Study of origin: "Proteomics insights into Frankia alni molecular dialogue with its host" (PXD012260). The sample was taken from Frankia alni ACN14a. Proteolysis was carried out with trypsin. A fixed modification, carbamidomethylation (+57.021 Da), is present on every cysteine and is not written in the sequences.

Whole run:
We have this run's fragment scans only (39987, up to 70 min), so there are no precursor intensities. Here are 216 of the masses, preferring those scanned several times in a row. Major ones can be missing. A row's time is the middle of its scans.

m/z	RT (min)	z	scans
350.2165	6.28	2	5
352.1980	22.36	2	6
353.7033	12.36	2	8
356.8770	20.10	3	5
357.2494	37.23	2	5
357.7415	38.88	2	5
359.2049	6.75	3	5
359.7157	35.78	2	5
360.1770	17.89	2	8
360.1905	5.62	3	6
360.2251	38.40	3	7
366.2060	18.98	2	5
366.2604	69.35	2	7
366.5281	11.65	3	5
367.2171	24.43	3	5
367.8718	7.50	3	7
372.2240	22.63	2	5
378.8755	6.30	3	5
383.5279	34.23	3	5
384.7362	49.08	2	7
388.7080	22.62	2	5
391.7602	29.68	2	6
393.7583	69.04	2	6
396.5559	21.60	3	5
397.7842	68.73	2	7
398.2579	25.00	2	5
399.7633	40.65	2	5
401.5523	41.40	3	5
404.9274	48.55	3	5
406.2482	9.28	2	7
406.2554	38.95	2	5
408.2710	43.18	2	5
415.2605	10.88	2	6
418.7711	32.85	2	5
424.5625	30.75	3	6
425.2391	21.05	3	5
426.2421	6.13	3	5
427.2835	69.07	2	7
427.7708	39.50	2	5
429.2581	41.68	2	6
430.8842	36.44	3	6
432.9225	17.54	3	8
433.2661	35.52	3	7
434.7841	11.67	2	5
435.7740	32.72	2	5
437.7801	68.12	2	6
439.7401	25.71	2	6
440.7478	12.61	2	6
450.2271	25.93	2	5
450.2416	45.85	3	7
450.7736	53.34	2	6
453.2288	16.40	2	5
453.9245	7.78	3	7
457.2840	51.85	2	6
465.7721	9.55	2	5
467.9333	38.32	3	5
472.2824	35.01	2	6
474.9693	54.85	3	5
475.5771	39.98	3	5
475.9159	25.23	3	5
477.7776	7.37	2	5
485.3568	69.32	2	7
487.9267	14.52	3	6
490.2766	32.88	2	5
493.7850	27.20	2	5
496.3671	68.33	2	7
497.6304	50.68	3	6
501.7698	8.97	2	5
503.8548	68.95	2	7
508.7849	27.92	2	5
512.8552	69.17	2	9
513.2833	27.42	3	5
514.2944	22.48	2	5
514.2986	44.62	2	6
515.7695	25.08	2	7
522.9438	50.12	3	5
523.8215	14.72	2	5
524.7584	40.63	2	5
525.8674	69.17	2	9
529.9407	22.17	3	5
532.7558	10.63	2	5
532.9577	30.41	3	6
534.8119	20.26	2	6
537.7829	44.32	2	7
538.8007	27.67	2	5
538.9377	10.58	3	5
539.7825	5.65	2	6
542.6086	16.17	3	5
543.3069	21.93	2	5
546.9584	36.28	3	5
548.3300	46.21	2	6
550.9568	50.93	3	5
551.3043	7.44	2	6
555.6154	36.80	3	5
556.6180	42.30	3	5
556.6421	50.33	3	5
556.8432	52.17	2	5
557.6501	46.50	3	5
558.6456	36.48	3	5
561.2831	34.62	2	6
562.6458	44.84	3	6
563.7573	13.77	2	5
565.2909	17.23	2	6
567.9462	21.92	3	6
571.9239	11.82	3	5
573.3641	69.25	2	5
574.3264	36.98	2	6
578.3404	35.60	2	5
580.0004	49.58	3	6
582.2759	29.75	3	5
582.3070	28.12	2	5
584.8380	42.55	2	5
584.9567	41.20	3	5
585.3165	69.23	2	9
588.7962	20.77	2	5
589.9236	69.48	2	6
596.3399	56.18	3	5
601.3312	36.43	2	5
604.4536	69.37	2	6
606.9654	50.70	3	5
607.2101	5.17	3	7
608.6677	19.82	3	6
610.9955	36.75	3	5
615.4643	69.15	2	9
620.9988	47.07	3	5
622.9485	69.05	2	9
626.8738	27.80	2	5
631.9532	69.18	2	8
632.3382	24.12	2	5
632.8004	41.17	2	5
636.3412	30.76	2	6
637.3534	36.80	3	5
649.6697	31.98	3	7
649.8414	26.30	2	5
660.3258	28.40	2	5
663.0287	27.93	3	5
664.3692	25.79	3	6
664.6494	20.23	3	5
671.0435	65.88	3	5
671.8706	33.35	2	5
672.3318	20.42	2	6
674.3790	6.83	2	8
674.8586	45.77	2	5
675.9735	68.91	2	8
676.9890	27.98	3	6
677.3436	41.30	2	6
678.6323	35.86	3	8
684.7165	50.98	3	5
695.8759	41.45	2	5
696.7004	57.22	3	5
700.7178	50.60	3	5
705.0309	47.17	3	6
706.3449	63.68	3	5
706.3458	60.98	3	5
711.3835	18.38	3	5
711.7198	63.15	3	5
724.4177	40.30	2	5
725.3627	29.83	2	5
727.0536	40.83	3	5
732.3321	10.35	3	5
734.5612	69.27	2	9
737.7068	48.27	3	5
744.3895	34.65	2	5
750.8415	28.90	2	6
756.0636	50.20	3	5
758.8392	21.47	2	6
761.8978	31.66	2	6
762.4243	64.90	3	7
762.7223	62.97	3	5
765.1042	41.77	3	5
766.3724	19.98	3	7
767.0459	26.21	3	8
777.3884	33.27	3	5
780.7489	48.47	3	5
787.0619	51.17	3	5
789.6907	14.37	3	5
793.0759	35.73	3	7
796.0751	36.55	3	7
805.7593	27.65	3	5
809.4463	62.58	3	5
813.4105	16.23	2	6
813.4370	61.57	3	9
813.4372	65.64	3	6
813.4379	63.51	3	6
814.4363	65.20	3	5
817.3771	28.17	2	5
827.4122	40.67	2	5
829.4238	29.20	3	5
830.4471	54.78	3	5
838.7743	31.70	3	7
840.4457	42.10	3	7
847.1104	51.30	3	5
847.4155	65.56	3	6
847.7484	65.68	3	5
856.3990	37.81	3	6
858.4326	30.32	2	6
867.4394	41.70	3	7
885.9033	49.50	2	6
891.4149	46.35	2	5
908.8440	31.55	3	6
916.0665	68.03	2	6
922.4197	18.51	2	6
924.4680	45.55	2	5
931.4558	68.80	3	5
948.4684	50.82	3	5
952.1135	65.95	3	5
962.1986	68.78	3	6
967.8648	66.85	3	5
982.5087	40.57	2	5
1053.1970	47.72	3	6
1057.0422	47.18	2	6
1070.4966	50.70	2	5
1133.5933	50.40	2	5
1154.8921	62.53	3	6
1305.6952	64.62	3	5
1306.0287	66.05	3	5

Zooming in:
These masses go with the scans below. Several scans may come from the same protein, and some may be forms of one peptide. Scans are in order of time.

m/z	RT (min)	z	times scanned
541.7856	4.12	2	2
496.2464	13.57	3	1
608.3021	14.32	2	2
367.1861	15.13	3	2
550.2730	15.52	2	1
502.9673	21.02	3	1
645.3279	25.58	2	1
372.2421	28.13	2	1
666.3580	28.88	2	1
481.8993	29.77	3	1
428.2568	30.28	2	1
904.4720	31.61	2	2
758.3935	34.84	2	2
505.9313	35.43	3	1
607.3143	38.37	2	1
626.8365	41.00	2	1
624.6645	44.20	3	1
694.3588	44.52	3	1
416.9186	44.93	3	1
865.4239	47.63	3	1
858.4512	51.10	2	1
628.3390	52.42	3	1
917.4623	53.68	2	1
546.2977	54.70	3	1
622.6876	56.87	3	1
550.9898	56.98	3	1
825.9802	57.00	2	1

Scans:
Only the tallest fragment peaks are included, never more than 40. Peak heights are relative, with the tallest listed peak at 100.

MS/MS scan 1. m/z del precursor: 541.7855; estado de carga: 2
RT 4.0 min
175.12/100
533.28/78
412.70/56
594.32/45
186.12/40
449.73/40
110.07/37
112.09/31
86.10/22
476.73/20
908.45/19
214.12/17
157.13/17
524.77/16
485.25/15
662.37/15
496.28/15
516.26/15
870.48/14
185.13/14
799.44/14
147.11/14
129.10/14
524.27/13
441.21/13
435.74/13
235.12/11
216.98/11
Assigned peaks: none
Proposed peptide: none found

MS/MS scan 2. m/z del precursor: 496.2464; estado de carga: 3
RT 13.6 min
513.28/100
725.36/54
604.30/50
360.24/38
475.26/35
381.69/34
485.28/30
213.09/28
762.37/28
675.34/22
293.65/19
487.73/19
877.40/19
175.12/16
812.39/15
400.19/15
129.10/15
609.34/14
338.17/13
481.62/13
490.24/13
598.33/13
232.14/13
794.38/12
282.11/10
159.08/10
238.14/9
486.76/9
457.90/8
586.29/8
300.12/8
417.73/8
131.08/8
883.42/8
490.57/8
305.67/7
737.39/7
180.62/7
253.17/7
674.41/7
Assigned peaks: 513.28 b5, 725.36 b7, 604.30 y5, 360.24 y3, 475.26 y4, 381.69 y7^2+, 485.28 a5, 213.09 int(PD), 762.37 y7, 675.34 y6, 293.65 y5-H2O^2+, 487.73 y9^2+, 877.40 y8, 175.12 y1, 812.39 b8, 400.19 b4, 338.17 y6^2+, 490.24 precursor-H2O^3+, 232.14 y2, 794.38 b8-H2O, 282.11 int(PDS-H2O), 159.08 int(SA), 238.14 y4^2+, 457.90 y13^3+, 586.29 y5-H2O, 300.12 int(PDS), 131.08 int(SA-CO), 883.42 b9, 490.57 precursor-NH3^3+, 305.67 b6^2+, 180.62 y3^2+
Proposed peptide: DRAGLPDSAEDKGR (very high, 99%)
From: 6,7-dimethyl-8-ribityllumazine synthase (ribE, Q0RF95)

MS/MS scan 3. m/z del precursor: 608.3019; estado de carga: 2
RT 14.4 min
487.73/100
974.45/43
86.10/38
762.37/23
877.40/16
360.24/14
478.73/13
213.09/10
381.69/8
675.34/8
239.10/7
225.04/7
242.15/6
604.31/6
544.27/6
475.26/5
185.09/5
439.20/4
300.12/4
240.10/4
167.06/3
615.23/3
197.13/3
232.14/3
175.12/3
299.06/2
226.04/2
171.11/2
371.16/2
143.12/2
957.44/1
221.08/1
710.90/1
Against scan 2, this peptide measures about 271.13 Da lighter. Shared peaks include scan 2's y3, y4, y5, y6, y7, y7^2+, y8 and y9^2+. Shifted by that mass: scan 2's b5 to 242.15 (b3 here).
Assigned peaks: 487.73 y9^2+, 974.45 y9, 86.10 imm L/I, 762.37 y7, 877.40 y8, 360.24 y3, 478.73 y9-H2O^2+, 213.09 int(PD), 381.69 y7^2+, 675.34 y6, 242.15 b3, 604.31 y5, 544.27 y10^2+, 475.26 y4, 185.09 int(PD-CO), 439.20 y8^2+, 300.12 int(PDS), 615.23 int(PDSAED), 232.14 y2, 175.12 y1, 171.11 int(GL), 371.16 int(PDSA), 143.12 int(GL-CO)
Proposed peptide: AGLPDSAEDKGR (very high, 99%)
From: 6,7-dimethyl-8-ribityllumazine synthase (ribE, Q0RF95)

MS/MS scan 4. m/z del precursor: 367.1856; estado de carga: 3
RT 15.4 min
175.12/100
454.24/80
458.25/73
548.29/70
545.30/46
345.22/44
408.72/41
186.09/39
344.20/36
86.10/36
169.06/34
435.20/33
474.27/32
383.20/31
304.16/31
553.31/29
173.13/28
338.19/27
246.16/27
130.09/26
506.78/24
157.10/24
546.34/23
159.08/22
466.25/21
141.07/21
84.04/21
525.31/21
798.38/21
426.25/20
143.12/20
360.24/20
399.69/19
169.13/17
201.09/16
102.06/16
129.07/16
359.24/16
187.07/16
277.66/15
Assigned peaks: 175.12 y1, 86.10 imm L/I, 304.16 y2, 84.04 imm E-H2O, 798.38 y6, 399.69 y6^2+, 102.06 imm E, 277.66 y4^2+
Proposed peptide: TTVDEHLER (very high, 99%)
From: Molybdopterin molybdenumtransferase (moaA, Q0RC11)

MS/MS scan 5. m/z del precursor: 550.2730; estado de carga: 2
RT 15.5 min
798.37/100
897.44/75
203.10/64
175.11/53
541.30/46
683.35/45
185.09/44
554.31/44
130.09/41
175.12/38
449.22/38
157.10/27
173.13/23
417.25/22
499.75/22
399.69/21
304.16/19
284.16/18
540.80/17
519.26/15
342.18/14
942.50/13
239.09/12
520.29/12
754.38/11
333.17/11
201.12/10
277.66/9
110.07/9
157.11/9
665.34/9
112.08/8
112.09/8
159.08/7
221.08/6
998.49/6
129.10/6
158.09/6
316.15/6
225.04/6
The same neutral mass as scan 4, in a different charge state and at about the same time. The peaks in common include that scan's y1, y2, y4^2+, y6 and y6^2+.
Assigned peaks: 798.37 y6, 897.44 y7, 203.10 b2, 175.11 a2, 683.35 y5, 185.09 b2-H2O, 554.31 y4, 175.12 y1, 449.22 y7^2+, 173.13 int(TV-CO), 417.25 y3, 499.75 y8^2+, 399.69 y6^2+, 304.16 y2, 284.16 b3-H2O, 342.18 y5^2+, 333.17 y5-H2O^2+, 201.12 int(TV), 277.66 y4^2+, 110.07 imm H, 157.11 y1-H2O, 665.34 y5-H2O, 112.09 imm R-NH3, 998.49 y8, 158.09 y1-NH3, 316.15 int(TVD)
Proposed peptide: TTVDEHLER (very high, 99%)
From: Molybdopterin molybdenumtransferase (moaA, Q0RC11)

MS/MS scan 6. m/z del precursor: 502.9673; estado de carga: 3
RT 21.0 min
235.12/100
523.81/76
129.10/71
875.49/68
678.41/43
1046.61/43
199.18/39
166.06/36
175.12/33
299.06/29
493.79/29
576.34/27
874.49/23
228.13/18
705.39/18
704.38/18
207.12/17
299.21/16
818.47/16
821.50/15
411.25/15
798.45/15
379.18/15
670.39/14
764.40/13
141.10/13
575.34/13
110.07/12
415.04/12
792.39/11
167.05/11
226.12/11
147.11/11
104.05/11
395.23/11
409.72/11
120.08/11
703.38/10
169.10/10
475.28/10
Assigned peaks: 523.81 y10^2+, 129.10 y1-H2O, 1046.61 y10, 199.18 a2, 821.50 y7, 411.25 y7^2+, 110.07 imm H, 226.12 int(PGA), 147.11 y1, 395.23 y11^3+, 475.28 y9^2+
Proposed peptide: LIPHPGAPPRPVQK (high, 90%)
From: DNA repair protein RecN (recN, Q0RFC5)
Likely interfering peptide: LRELTGAGMSDVKK (3+), giving 576.34 y5, 670.39 b6, 764.40 y7, 798.45 b8

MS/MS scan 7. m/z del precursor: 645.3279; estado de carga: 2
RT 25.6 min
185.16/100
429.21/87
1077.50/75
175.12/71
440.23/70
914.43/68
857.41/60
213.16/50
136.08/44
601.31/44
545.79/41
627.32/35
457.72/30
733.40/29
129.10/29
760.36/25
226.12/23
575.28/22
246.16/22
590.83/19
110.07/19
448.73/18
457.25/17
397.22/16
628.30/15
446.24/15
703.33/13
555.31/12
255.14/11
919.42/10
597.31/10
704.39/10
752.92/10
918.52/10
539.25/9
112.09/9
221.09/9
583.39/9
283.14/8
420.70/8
Assigned peaks: 185.16 a2, 429.21 y8^2+, 1077.50 y10, 175.12 y1, 914.43 y9, 857.41 y8, 213.16 b2, 136.08 imm Y, 457.72 y9^2+, 760.36 y7, 575.28 y5, 246.16 y2, 446.24 y4, 703.33 y6, 539.25 y10^2+, 112.09 imm R-NH3, 221.09 int(YG), 283.14 int(PGQ), 420.70 y8-NH3^2+
Proposed peptide: VIYGPGQEAEAR (very high, 99%)
From: Transcriptional regulator (FRAAL4760, Q0RGI6)

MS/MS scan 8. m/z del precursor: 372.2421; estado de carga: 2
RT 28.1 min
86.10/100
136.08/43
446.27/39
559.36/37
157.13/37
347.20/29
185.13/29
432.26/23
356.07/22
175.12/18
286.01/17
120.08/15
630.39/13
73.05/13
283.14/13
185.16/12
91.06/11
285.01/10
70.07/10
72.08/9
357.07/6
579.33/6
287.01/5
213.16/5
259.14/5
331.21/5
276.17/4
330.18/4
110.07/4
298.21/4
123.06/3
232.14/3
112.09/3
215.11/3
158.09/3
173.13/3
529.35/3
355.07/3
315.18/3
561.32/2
Assigned peaks: 86.10 imm L/I, 446.27 y4, 559.36 y5, 157.13 a2, 347.20 y3, 185.13 b2, 175.12 y1, 630.39 y6, 185.16 int(IV-CO), 72.08 imm V, 213.16 int(IV), 259.14 y2-NH3, 276.17 y2, 330.18 y3-NH3, 298.21 b3, 112.09 imm R-NH3, 158.09 y1-NH3
Proposed peptide: LAIVATR (very high, 99%)
From: 6,7-dimethyl-8-ribityllumazine synthase (ribE, Q0RF95)

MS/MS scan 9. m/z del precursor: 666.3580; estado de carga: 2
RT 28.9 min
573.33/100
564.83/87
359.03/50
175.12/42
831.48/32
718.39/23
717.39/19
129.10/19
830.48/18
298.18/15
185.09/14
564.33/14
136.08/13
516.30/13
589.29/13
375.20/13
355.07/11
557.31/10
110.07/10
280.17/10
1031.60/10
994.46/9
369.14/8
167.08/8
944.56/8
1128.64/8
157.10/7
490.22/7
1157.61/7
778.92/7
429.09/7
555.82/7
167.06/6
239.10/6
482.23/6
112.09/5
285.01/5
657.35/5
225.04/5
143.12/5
Assigned peaks: 573.33 y10^2+, 175.12 y1, 564.33 y10-H2O^2+, 136.08 imm Y, 557.31 y5, 1157.61 b11, 112.09 imm R-NH3, 657.35 precursor-H2O^2+
Proposed peptide: ADYGLVRPGVER (low, 40%)
From: DNA repair protein RecN (recN, Q0RFC5), if the peptide is right
Likely interfering peptide: SDPSIIKVDAER (2+), giving 375.20 y3, 490.22 y4, 589.29 y5, 717.39 y6, 830.48 y7

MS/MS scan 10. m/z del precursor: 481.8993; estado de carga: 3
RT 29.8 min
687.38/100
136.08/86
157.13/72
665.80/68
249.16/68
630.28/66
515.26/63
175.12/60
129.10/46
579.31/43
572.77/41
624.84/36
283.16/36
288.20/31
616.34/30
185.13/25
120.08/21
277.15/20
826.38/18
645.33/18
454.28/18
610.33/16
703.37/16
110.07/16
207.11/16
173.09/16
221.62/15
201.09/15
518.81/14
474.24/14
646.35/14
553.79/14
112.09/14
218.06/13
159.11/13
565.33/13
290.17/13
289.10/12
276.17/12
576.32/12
Assigned peaks: 136.08 imm Y, 157.13 a2, 665.80 y11^2+, 630.28 y10^2+, 515.26 y8^2+, 175.12 y1, 572.77 y9^2+, 283.16 y4^2+, 185.13 b2, 826.38 y6-NH3, 112.09 imm R-NH3, 565.33 y4
Proposed peptide: LADDSVYDAYRR (very high, 99%)
From: PNPLA domain-containing protein (FRAAL0064, Q0RUJ2)

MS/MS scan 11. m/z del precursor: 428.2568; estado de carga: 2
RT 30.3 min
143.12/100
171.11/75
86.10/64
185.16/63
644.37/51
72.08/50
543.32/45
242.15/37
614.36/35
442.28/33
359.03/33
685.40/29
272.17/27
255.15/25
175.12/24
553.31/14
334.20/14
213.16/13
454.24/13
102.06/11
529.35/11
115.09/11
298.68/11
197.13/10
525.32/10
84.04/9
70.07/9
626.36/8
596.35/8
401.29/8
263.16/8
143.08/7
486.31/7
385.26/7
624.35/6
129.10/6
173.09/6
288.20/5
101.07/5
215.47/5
Assigned peaks: 143.12 a2, 171.11 b2, 86.10 imm L/I, 543.32 y5, 242.15 b3, 614.36 y6, 442.28 y4, 685.40 y7, 272.17 y2, 255.15 y2-NH3, 175.12 y1, 334.20 y7-H2O^2+, 115.09 int(AA-CO), 298.68 y6-H2O^2+, 525.32 y5-H2O, 70.07 imm P, 596.35 y6-H2O, 263.16 y5-H2O^2+, 143.08 int(AA), 385.26 y3, 173.09 int(AT)
Proposed peptide: GLAATGLPR (very high, 99%)
From: Molybdopterin molybdenumtransferase (moaA, Q0RC11)
Likely interfering peptide: ERPAVAEQLIR (3+), giving 288.20 y2, 401.29 y3, 454.24 b4, 529.35 y4, 553.31 b5, 624.35 b6

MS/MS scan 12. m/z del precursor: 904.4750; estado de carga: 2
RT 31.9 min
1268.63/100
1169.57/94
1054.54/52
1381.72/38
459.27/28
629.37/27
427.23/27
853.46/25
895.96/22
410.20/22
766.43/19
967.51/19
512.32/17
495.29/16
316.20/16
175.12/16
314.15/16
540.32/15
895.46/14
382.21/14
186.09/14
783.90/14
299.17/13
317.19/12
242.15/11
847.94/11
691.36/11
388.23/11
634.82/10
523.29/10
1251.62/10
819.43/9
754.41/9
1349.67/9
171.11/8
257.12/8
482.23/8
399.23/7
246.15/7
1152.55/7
Assigned peaks: 1268.63 y13, 1169.57 y12, 1054.54 y11, 1381.72 y14, 459.27 y5, 629.37 y7, 427.23 b5, 853.46 y9, 895.96 precursor-NH3^2+, 410.20 b5-NH3, 766.43 y8, 967.51 y10, 512.32 a6, 175.12 y1, 314.15 int(GAGQ), 540.32 b6, 895.46 precursor-H2O^2+, 186.09 int(GQ), 783.90 y16^2+, 299.17 b4, 317.19 y3, 242.15 b3, 847.94 y18^2+, 691.36 y14^2+, 388.23 y4, 634.82 y13^2+, 523.29 b6-NH3, 819.43 y17^2+, 754.41 b8, 1349.67 b14, 171.11 b2, 257.12 int(AGQ), 399.23 a5, 246.15 y2, 1152.55 y12-NH3
Proposed peptide: LGAGQIVDSNSHGIAAAAR (very high, 99%)
From: Molybdopterin molybdenumtransferase (moaA, Q0RC11)

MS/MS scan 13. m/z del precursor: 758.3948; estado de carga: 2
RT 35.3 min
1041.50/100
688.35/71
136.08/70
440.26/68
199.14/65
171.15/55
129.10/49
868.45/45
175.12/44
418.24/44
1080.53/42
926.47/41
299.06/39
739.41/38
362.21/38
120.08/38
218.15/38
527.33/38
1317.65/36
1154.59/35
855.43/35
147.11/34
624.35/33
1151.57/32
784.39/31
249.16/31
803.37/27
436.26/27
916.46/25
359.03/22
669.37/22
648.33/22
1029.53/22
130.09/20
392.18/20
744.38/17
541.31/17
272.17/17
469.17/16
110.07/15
Assigned peaks: 129.10 y1-H2O, 868.45 b8, 1080.53 b10, 739.41 b7, 120.08 imm F, 218.15 y2, 527.33 b5, 147.11 y1, 1151.57 b11, 436.26 y4, 648.33 y6, 130.09 y1-NH3
Proposed peptide: RLTGVPDEPDAFAK (very high, 98%)
From: Molybdopterin molybdenumtransferase (moaA, Q0RC11)
Likely interfering peptide: VVYIDAADQTPPAR (2+), giving 175.12 y1, 199.14 b2, 362.21 b3, 440.26 y4, 541.31 y5, 669.37 y6, 784.39 y7, 855.43 y8, 926.47 y9, 1041.50 y10, 1154.59 y11, 1317.65 y12

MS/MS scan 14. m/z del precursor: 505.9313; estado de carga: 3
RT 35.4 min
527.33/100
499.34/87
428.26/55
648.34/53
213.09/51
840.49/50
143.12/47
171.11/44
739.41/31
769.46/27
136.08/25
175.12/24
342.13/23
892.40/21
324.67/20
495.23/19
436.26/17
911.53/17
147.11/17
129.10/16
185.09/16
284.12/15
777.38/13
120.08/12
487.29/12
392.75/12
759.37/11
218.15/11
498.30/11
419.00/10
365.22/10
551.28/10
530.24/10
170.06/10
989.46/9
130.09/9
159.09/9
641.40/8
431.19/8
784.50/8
The same neutral mass as scan 13, in a different charge state and at about the same time. Shared peaks include scan 13's b5, b7, y1, y2, y4 and y6.
Assigned peaks: 527.33 b5, 499.34 a5, 428.26 b4, 648.34 y6, 213.09 int(PD), 739.41 b7, 342.13 int(PDE), 892.40 y8, 324.67 y6^2+, 495.23 y9^2+, 436.26 y4, 147.11 y1, 129.10 y1-H2O, 185.09 int(PD-CO), 284.12 int(PDA), 777.38 y7, 120.08 imm F, 759.37 y7-H2O, 218.15 y2, 365.22 y3, 551.28 y5, 989.46 y9, 130.09 y1-NH3, 431.19 int(PDAF)
Proposed peptide: RLTGVPDEPDAFAK (very high, 99%)
From: Molybdopterin molybdenumtransferase (moaA, Q0RC11)

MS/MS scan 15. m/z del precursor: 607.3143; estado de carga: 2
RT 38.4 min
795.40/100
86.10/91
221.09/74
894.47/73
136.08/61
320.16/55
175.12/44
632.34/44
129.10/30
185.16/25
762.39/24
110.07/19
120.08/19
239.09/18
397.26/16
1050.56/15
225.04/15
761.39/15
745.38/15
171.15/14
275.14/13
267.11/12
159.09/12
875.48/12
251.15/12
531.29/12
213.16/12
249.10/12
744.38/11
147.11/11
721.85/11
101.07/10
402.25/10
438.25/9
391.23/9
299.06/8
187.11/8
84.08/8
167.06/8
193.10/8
Assigned peaks: 795.40 y6, 86.10 imm L/I, 221.09 b2, 894.47 y7, 136.08 imm Y, 320.16 b3, 175.12 y1, 632.34 y5, 1050.56 y9, 531.29 y4, 402.25 y3, 193.10 a2
Proposed peptide: YGVVYTELNR (very high, 99%)
From: DNA repair protein RecN (recN, Q0RFC5)

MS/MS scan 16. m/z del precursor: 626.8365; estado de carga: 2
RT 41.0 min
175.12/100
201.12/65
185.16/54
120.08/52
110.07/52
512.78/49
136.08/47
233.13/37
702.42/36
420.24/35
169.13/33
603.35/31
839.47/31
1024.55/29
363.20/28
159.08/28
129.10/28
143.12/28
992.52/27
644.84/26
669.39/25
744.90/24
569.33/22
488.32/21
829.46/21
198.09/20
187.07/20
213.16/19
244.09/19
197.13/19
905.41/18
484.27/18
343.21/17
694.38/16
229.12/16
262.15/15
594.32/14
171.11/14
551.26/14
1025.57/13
Assigned peaks: 175.12 y1, 201.12 a2, 110.07 imm H, 512.78 y10^2+, 702.42 y6, 420.24 y7^2+, 603.35 y5, 839.47 y7, 1024.55 y10, 143.12 int(LG-CO), 569.33 y11^2+, 488.32 y4, 484.27 y9^2+, 229.12 b2, 262.15 y2, 171.11 int(LG), 551.26 b6
Proposed peptide: DLGGAHVDLLSR (very high, 99%)
From: Phospho-2-dehydro-3-deoxyheptonate aldolase (aroF, Q0RFL9)

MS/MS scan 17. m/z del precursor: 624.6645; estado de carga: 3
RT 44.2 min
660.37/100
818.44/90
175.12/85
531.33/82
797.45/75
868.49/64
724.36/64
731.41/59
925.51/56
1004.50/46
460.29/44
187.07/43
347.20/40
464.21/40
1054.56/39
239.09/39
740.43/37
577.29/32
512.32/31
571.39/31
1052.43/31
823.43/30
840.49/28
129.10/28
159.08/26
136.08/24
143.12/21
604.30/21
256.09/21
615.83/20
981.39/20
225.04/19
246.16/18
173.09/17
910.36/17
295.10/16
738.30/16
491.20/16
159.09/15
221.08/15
Assigned peaks: 660.37 y6, 818.44 y8, 175.12 y1, 531.33 y5, 797.45 b7, 868.49 b8, 731.41 y7, 925.51 b9, 1004.50 y10, 460.29 y4, 347.20 y3, 1054.56 b10, 740.43 b6, 512.32 b4, 840.49 a8, 159.08 int(SA), 246.16 y2, 173.09 int(TA)
Proposed peptide: RLLELDGAGESAEALTAR (very high, 99%)
From: DNA repair protein RecN (recN, Q0RFC5)
Likely interfering peptide: EGHADEVGDAAVFLSSDR (3+), giving 187.07 b2, 464.21 y4, 577.29 y5, 724.36 y6, 823.43 y7, 910.36 b9, 1052.43 b11

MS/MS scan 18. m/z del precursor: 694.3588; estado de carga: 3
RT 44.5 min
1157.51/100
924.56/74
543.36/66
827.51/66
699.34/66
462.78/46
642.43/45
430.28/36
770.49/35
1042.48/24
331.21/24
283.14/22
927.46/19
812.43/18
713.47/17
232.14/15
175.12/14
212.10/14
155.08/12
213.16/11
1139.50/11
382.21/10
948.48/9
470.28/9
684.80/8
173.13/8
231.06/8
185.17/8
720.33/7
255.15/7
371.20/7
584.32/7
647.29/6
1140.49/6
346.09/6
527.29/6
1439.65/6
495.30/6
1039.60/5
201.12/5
Assigned peaks: 1157.51 b11, 924.56 y10, 543.36 y5, 827.51 y9, 699.34 b7, 462.78 y10^2+, 642.43 y6, 430.28 y4, 770.49 y8, 1042.48 b10, 331.21 y3, 283.14 int(PGGA), 927.46 b9, 812.43 b8, 713.47 y7, 232.14 y2, 175.12 y1, 212.10 int(PGG), 155.08 int(PG), 213.16 int(VL), 1139.50 b11-H2O, 382.21 int(PGGAV), 470.28 b4, 684.80 b14^2+, 231.06 int(DD), 185.17 int(VL-CO), 720.33 b15^2+, 255.15 b5-H2O^2+, 371.20 b3, 584.32 b6, 647.29 b13-H2O^2+, 1140.49 b11-NH3, 346.09 int(DDD), 527.29 b5, 1439.65 b15, 495.30 int(PGGAVL), 1039.60 y11
Proposed peptide: VRDVGGDLDDDPGGAVLVVGR (very high, 99%)
From: DNA repair protein RecN (recN, Q0RFC5)

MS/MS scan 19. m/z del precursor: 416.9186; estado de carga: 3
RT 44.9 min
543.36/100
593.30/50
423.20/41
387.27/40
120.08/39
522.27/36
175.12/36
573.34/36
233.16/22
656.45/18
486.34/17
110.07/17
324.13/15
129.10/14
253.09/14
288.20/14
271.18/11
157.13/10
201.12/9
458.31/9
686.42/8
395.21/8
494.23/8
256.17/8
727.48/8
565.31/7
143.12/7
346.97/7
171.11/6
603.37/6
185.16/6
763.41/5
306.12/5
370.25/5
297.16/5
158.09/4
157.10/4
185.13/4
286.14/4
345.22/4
Assigned peaks: 543.36 y5, 593.30 b6, 423.20 b4, 387.27 y3, 522.27 b5, 175.12 y1, 656.45 y6, 486.34 y4, 110.07 imm H, 324.13 b3, 129.10 int(GV-CO), 253.09 b2, 288.20 y2, 271.18 y2-NH3, 157.13 int(AL-CO), 256.17 int(GVV), 727.48 y7, 565.31 a6, 143.12 int(AV-CO), 171.11 int(AV), 763.41 b8, 306.12 b3-H2O, 370.25 y3-NH3, 297.16 b6^2+, 158.09 y1-NH3, 157.10 int(GV), 185.13 int(AL), 286.14 int(DAV)
Proposed peptide: HDAVVALGVVIR (very high, 99%)
From: 6,7-dimethyl-8-ribityllumazine synthase (ribE, Q0RF95)

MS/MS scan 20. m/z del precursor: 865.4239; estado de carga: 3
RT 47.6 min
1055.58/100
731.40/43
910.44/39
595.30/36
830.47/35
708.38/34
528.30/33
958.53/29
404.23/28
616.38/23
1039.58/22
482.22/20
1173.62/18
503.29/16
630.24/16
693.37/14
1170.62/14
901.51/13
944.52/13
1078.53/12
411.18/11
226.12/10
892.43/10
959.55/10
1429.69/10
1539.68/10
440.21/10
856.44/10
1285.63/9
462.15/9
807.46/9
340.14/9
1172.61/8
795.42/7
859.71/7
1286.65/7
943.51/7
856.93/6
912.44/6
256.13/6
Assigned peaks: 1055.58 y11, 731.40 y7, 910.44 b9, 595.30 b6, 830.47 y8, 708.38 b7, 528.30 y11^2+, 958.53 y10, 404.23 y4, 616.38 y6, 482.22 b5, 503.29 y5, 1170.62 y12, 901.51 y9, 1078.53 b11, 411.18 b4, 226.12 int(PGA), 892.43 b9-H2O, 1429.69 y15, 1539.68 b16, 440.21 int(PGAVD), 1285.63 y13, 340.14 b3, 795.42 b8, 256.13 int(PAS)
Proposed peptide: MAHAALISDPASGSDDPGAVDLVSAAR (very high, 99%)
From: DNA repair protein RecN (recN, Q0RFC5)

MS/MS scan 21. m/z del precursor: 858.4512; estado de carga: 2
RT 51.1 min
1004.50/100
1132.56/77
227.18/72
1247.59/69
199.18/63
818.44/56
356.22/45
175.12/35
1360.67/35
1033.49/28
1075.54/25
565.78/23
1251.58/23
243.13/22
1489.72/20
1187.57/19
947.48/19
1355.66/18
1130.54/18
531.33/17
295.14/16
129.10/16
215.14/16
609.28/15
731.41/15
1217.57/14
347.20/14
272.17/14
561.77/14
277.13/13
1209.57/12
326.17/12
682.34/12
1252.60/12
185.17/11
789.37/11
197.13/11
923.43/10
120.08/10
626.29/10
Against scan 17, this peptide measures about 156.08 Da lighter. Recurring here: scan 17's y1, y3, y5, y8 and y10.
Assigned peaks: 1004.50 y10, 1132.56 y12, 227.18 b2, 1247.59 y13, 199.18 a2, 818.44 y8, 356.22 b3, 175.12 y1, 1360.67 y14, 1075.54 y11, 243.13 int(LE), 1489.72 y15, 947.48 y9, 531.33 y5, 215.14 int(LT), 347.20 y3, 197.13 int(LT-H2O)
Proposed peptide: LLELDGAGESAEALTAR (high, 90%)
From: DNA repair protein RecN (recN, Q0RFC5)

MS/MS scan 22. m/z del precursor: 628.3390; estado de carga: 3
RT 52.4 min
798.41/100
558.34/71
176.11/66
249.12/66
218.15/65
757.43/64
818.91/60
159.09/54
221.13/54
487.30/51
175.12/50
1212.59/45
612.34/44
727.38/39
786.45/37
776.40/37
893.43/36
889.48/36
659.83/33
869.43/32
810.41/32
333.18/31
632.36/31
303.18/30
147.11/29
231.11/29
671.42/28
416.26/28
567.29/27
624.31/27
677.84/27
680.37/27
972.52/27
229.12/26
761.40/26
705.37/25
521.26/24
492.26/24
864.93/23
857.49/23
Assigned peaks: 798.41 b8, 558.34 y6, 487.30 y5, 175.12 y1, 1212.59 b12, 612.34 b6, 786.45 y8, 303.18 y3, 671.42 y7, 416.26 y4, 972.52 y10, 857.49 y9
Proposed peptide: RVIAGDADLDADLAALGAR (very high, 98%)
From: DNA repair protein RecN (recN, Q0RFC5)

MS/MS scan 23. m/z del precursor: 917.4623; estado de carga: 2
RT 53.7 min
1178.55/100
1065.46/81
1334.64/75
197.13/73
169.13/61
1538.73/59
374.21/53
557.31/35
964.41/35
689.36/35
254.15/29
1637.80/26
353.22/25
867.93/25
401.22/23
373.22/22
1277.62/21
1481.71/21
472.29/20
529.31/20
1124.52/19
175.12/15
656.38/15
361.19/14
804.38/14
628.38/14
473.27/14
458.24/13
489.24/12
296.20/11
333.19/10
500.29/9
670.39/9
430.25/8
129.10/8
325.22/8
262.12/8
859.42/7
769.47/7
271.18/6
Assigned peaks: 1178.55 y10, 1065.46 y9, 1334.64 y12, 197.13 b2, 169.13 a2, 1538.73 y14, 374.21 y3, 557.31 b6, 964.41 y8, 689.36 y6, 254.15 int(PVG), 1637.80 y15, 353.22 b4, 867.93 y16^2+, 401.22 int(PVGF), 1277.62 y11, 1481.71 y13, 472.29 a5, 529.31 a6, 175.12 y1, 656.38 b7, 361.19 int(VGFG), 804.38 y7, 628.38 a7, 458.24 int(PVGFG), 489.24 y4, 296.20 b3, 500.29 b5, 325.22 a4, 262.12 int(GFG), 859.42 y16-NH3^2+
Proposed peptide: VPVGFGVLTCDTVDQAR (very high, 99%)
From: 6,7-dimethyl-8-ribityllumazine synthase (ribE, Q0RF95)

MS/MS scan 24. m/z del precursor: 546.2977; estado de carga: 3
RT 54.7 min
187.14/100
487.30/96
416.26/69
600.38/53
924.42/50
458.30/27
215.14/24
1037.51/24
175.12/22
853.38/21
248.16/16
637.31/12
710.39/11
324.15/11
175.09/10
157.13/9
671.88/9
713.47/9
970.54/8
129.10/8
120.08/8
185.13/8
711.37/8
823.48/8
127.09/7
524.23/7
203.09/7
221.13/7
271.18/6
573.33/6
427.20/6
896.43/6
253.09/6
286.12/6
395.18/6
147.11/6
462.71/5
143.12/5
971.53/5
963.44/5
Assigned peaks: 187.14 int(IT-CO), 487.30 y5, 416.26 y4, 600.38 y6, 924.42 b8, 215.14 int(IT), 1037.51 b9, 175.12 y1, 853.38 b7, 637.31 b5, 324.15 b2, 157.13 int(AL-CO), 713.47 y7, 185.13 int(AL), 524.23 b4, 271.18 y2-NH3, 427.20 b7^2+, 896.43 a8, 395.18 b3, 462.71 b8^2+
Proposed peptide: WHAEITDALLAGALR (very high, 99%)
From: 6,7-dimethyl-8-ribityllumazine synthase (ribE, Q0RF95)

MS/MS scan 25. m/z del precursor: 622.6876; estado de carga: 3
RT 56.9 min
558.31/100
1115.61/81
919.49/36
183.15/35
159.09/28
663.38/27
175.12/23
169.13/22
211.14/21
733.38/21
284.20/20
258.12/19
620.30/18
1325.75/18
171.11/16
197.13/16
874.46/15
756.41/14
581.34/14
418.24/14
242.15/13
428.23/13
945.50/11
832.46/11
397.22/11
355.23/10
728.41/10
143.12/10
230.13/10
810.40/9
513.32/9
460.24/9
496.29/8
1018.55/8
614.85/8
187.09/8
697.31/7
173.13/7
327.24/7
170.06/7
Assigned peaks: 558.31 y10^2+, 1115.61 y10, 919.49 y8, 183.15 int(PL-CO), 159.09 imm W, 663.38 y12^2+, 175.12 y1, 169.13 int(PV-CO), 211.14 int(PL), 733.38 y6, 284.20 b3, 258.12 int(AW), 620.30 y5, 1325.75 y12, 171.11 b2, 197.13 int(PV), 756.41 y13^2+, 418.24 y3, 242.15 int(GIA), 428.23 int(GIAW), 832.46 y7, 355.23 b4, 143.12 a2, 230.13 int(AW-CO), 460.24 y8^2+, 1018.55 y9, 614.85 y11^2+, 327.24 a4
Proposed peptide: LGIAWPLPVSVISDKDR (very high, 99%)
From: dTDP-4-dehydrorhamnose 3,5-epimerase (dTDP-4-keto-6-deoxyglucose 3,5-epimerase) (dTDP-L-rhamnose synthetase) (FRAAL6255, Q0RCE7)

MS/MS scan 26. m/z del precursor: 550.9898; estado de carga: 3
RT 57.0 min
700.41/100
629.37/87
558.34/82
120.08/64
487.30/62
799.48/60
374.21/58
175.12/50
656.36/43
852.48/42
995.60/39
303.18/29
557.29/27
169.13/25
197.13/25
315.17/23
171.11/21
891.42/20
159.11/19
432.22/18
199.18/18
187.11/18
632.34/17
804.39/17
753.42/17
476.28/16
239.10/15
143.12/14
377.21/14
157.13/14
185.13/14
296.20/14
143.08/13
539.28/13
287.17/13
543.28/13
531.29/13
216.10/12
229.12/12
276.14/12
Assigned peaks: 700.41 y7, 629.37 y6, 558.34 y5, 487.30 y4, 799.48 y8, 374.21 y3, 175.12 y1, 656.36 b7, 852.48 b9, 995.60 y10, 303.18 y2, 169.13 int(PV-CO), 197.13 int(PV), 315.17 b4, 171.11 int(AV), 159.11 a2, 187.11 b2, 753.42 b8, 143.12 int(AV-CO), 157.13 int(AL-CO), 185.13 int(AL), 296.20 int(PVV), 143.08 int(AA), 287.17 a4, 543.28 b6, 216.10 int(SGA), 229.12 int(VE)
Proposed peptide: VSGAVELPVVAAALAQR (very high, 99%)
From: 6,7-dimethyl-8-ribityllumazine synthase (ribE, Q0RF95)

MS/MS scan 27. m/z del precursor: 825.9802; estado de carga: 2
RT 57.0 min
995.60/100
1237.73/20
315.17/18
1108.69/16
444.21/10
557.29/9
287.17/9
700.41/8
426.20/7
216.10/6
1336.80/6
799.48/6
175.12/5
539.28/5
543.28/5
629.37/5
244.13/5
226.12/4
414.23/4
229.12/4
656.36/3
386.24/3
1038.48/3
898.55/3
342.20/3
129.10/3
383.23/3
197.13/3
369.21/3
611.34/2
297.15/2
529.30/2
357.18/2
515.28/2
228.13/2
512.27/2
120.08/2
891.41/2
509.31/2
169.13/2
Same neutral mass as scan 26, in a different charge state and at about the same time. Recurring here: that scan's b4, b6, b7, y1, y6, y7, y8 and y10.
Assigned peaks: 995.60 y10, 1237.73 y12, 315.17 b4, 1108.69 y11, 287.17 a4, 700.41 y7, 216.10 int(SGA), 1336.80 y13, 799.48 y8, 175.12 y1, 543.28 b6, 629.37 y6, 244.13 b3, 226.12 b3-H2O, 414.23 b5, 229.12 int(VE), 656.36 b7, 386.24 a5, 898.55 y9, 342.20 int(VEL), 197.13 int(PV), 297.15 b4-H2O, 357.18 int(GAVE), 515.28 a6, 228.13 int(GAV), 509.31 int(PVVAAA), 169.13 int(PV-CO)
Proposed peptide: VSGAVELPVVAAALAQR (very high, 99%)
From: 6,7-dimethyl-8-ribityllumazine synthase (ribE, Q0RF95)

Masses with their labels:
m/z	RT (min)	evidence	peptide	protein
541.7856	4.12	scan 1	no label	-
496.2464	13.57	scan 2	DRAGLPDSAEDKGR	ribE
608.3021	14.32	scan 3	AGLPDSAEDKGR	ribE
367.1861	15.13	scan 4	TTVDEHLER	moaA
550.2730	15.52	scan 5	TTVDEHLER	moaA
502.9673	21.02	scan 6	LIPHPGAPPRPVQK	recN
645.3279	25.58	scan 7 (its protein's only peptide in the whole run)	VIYGPGQEAEAR	Transcriptional regulator (Q0RGI6) (rests on one peptide)
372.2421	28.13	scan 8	LAIVATR	ribE
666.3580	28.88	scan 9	ADYGLVRPGVER (only a guess)	recN, if the peptide is right
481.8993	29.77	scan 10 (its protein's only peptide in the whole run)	LADDSVYDAYRR	PNPLA domain-containing protein (Q0RUJ2) (rests on one peptide)
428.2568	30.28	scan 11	GLAATGLPR	moaA
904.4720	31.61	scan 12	LGAGQIVDSNSHGIAAAAR	moaA
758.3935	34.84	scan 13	RLTGVPDEPDAFAK	moaA
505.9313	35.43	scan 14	RLTGVPDEPDAFAK	moaA
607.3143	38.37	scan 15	YGVVYTELNR	recN
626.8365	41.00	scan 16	DLGGAHVDLLSR	aroF
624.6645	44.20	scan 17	RLLELDGAGESAEALTAR	recN
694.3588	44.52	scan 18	VRDVGGDLDDDPGGAVLVVGR	recN
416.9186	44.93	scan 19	HDAVVALGVVIR	ribE
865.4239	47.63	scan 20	MAHAALISDPASGSDDPGAVDLVSAAR	recN
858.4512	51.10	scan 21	LLELDGAGESAEALTAR	recN
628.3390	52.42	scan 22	RVIAGDADLDADLAALGAR	recN
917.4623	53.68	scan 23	VPVGFGVLTCDTVDQAR	ribE
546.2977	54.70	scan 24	WHAEITDALLAGALR	ribE
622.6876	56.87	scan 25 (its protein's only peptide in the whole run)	LGIAWPLPVSVISDKDR	dTDP-4-dehydrorhamnose 3,5-epimerase (dTDP-4-keto-6-deoxyglucose 3,5-epimerase) (dTDP-L-rhamnose synthetase) (Q0RCE7) (rests on one peptide)
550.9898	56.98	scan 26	VSGAVELPVVAAALAQR	ribE
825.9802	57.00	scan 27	VSGAVELPVVAAALAQR	ribE

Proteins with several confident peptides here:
- Scans 2, 3, 8, 19, 23, 24, 26 and 27: 7 peptides of 6,7-dimethyl-8-ribityllumazine synthase (ribE, Q0RF95). These scans cover residues 10-31, 47-75 and 101-131 of its 151 residues.
- Scans 4, 5, 11, 12, 13 and 14: 4 peptides of Molybdopterin molybdenumtransferase (moaA, Q0RC11). These scans cover residues 2-10, 194-212, 220-233 and 319-327 of its 448 residues.
- Scans 6, 15, 17, 18, 20, 21 and 22: 7 peptides of DNA repair protein RecN (recN, Q0RFC5). These scans cover residues 80-100, 166-175, 236-281, 344-361 and 439-452 of its 584 residues. Scan 9 may belong here too.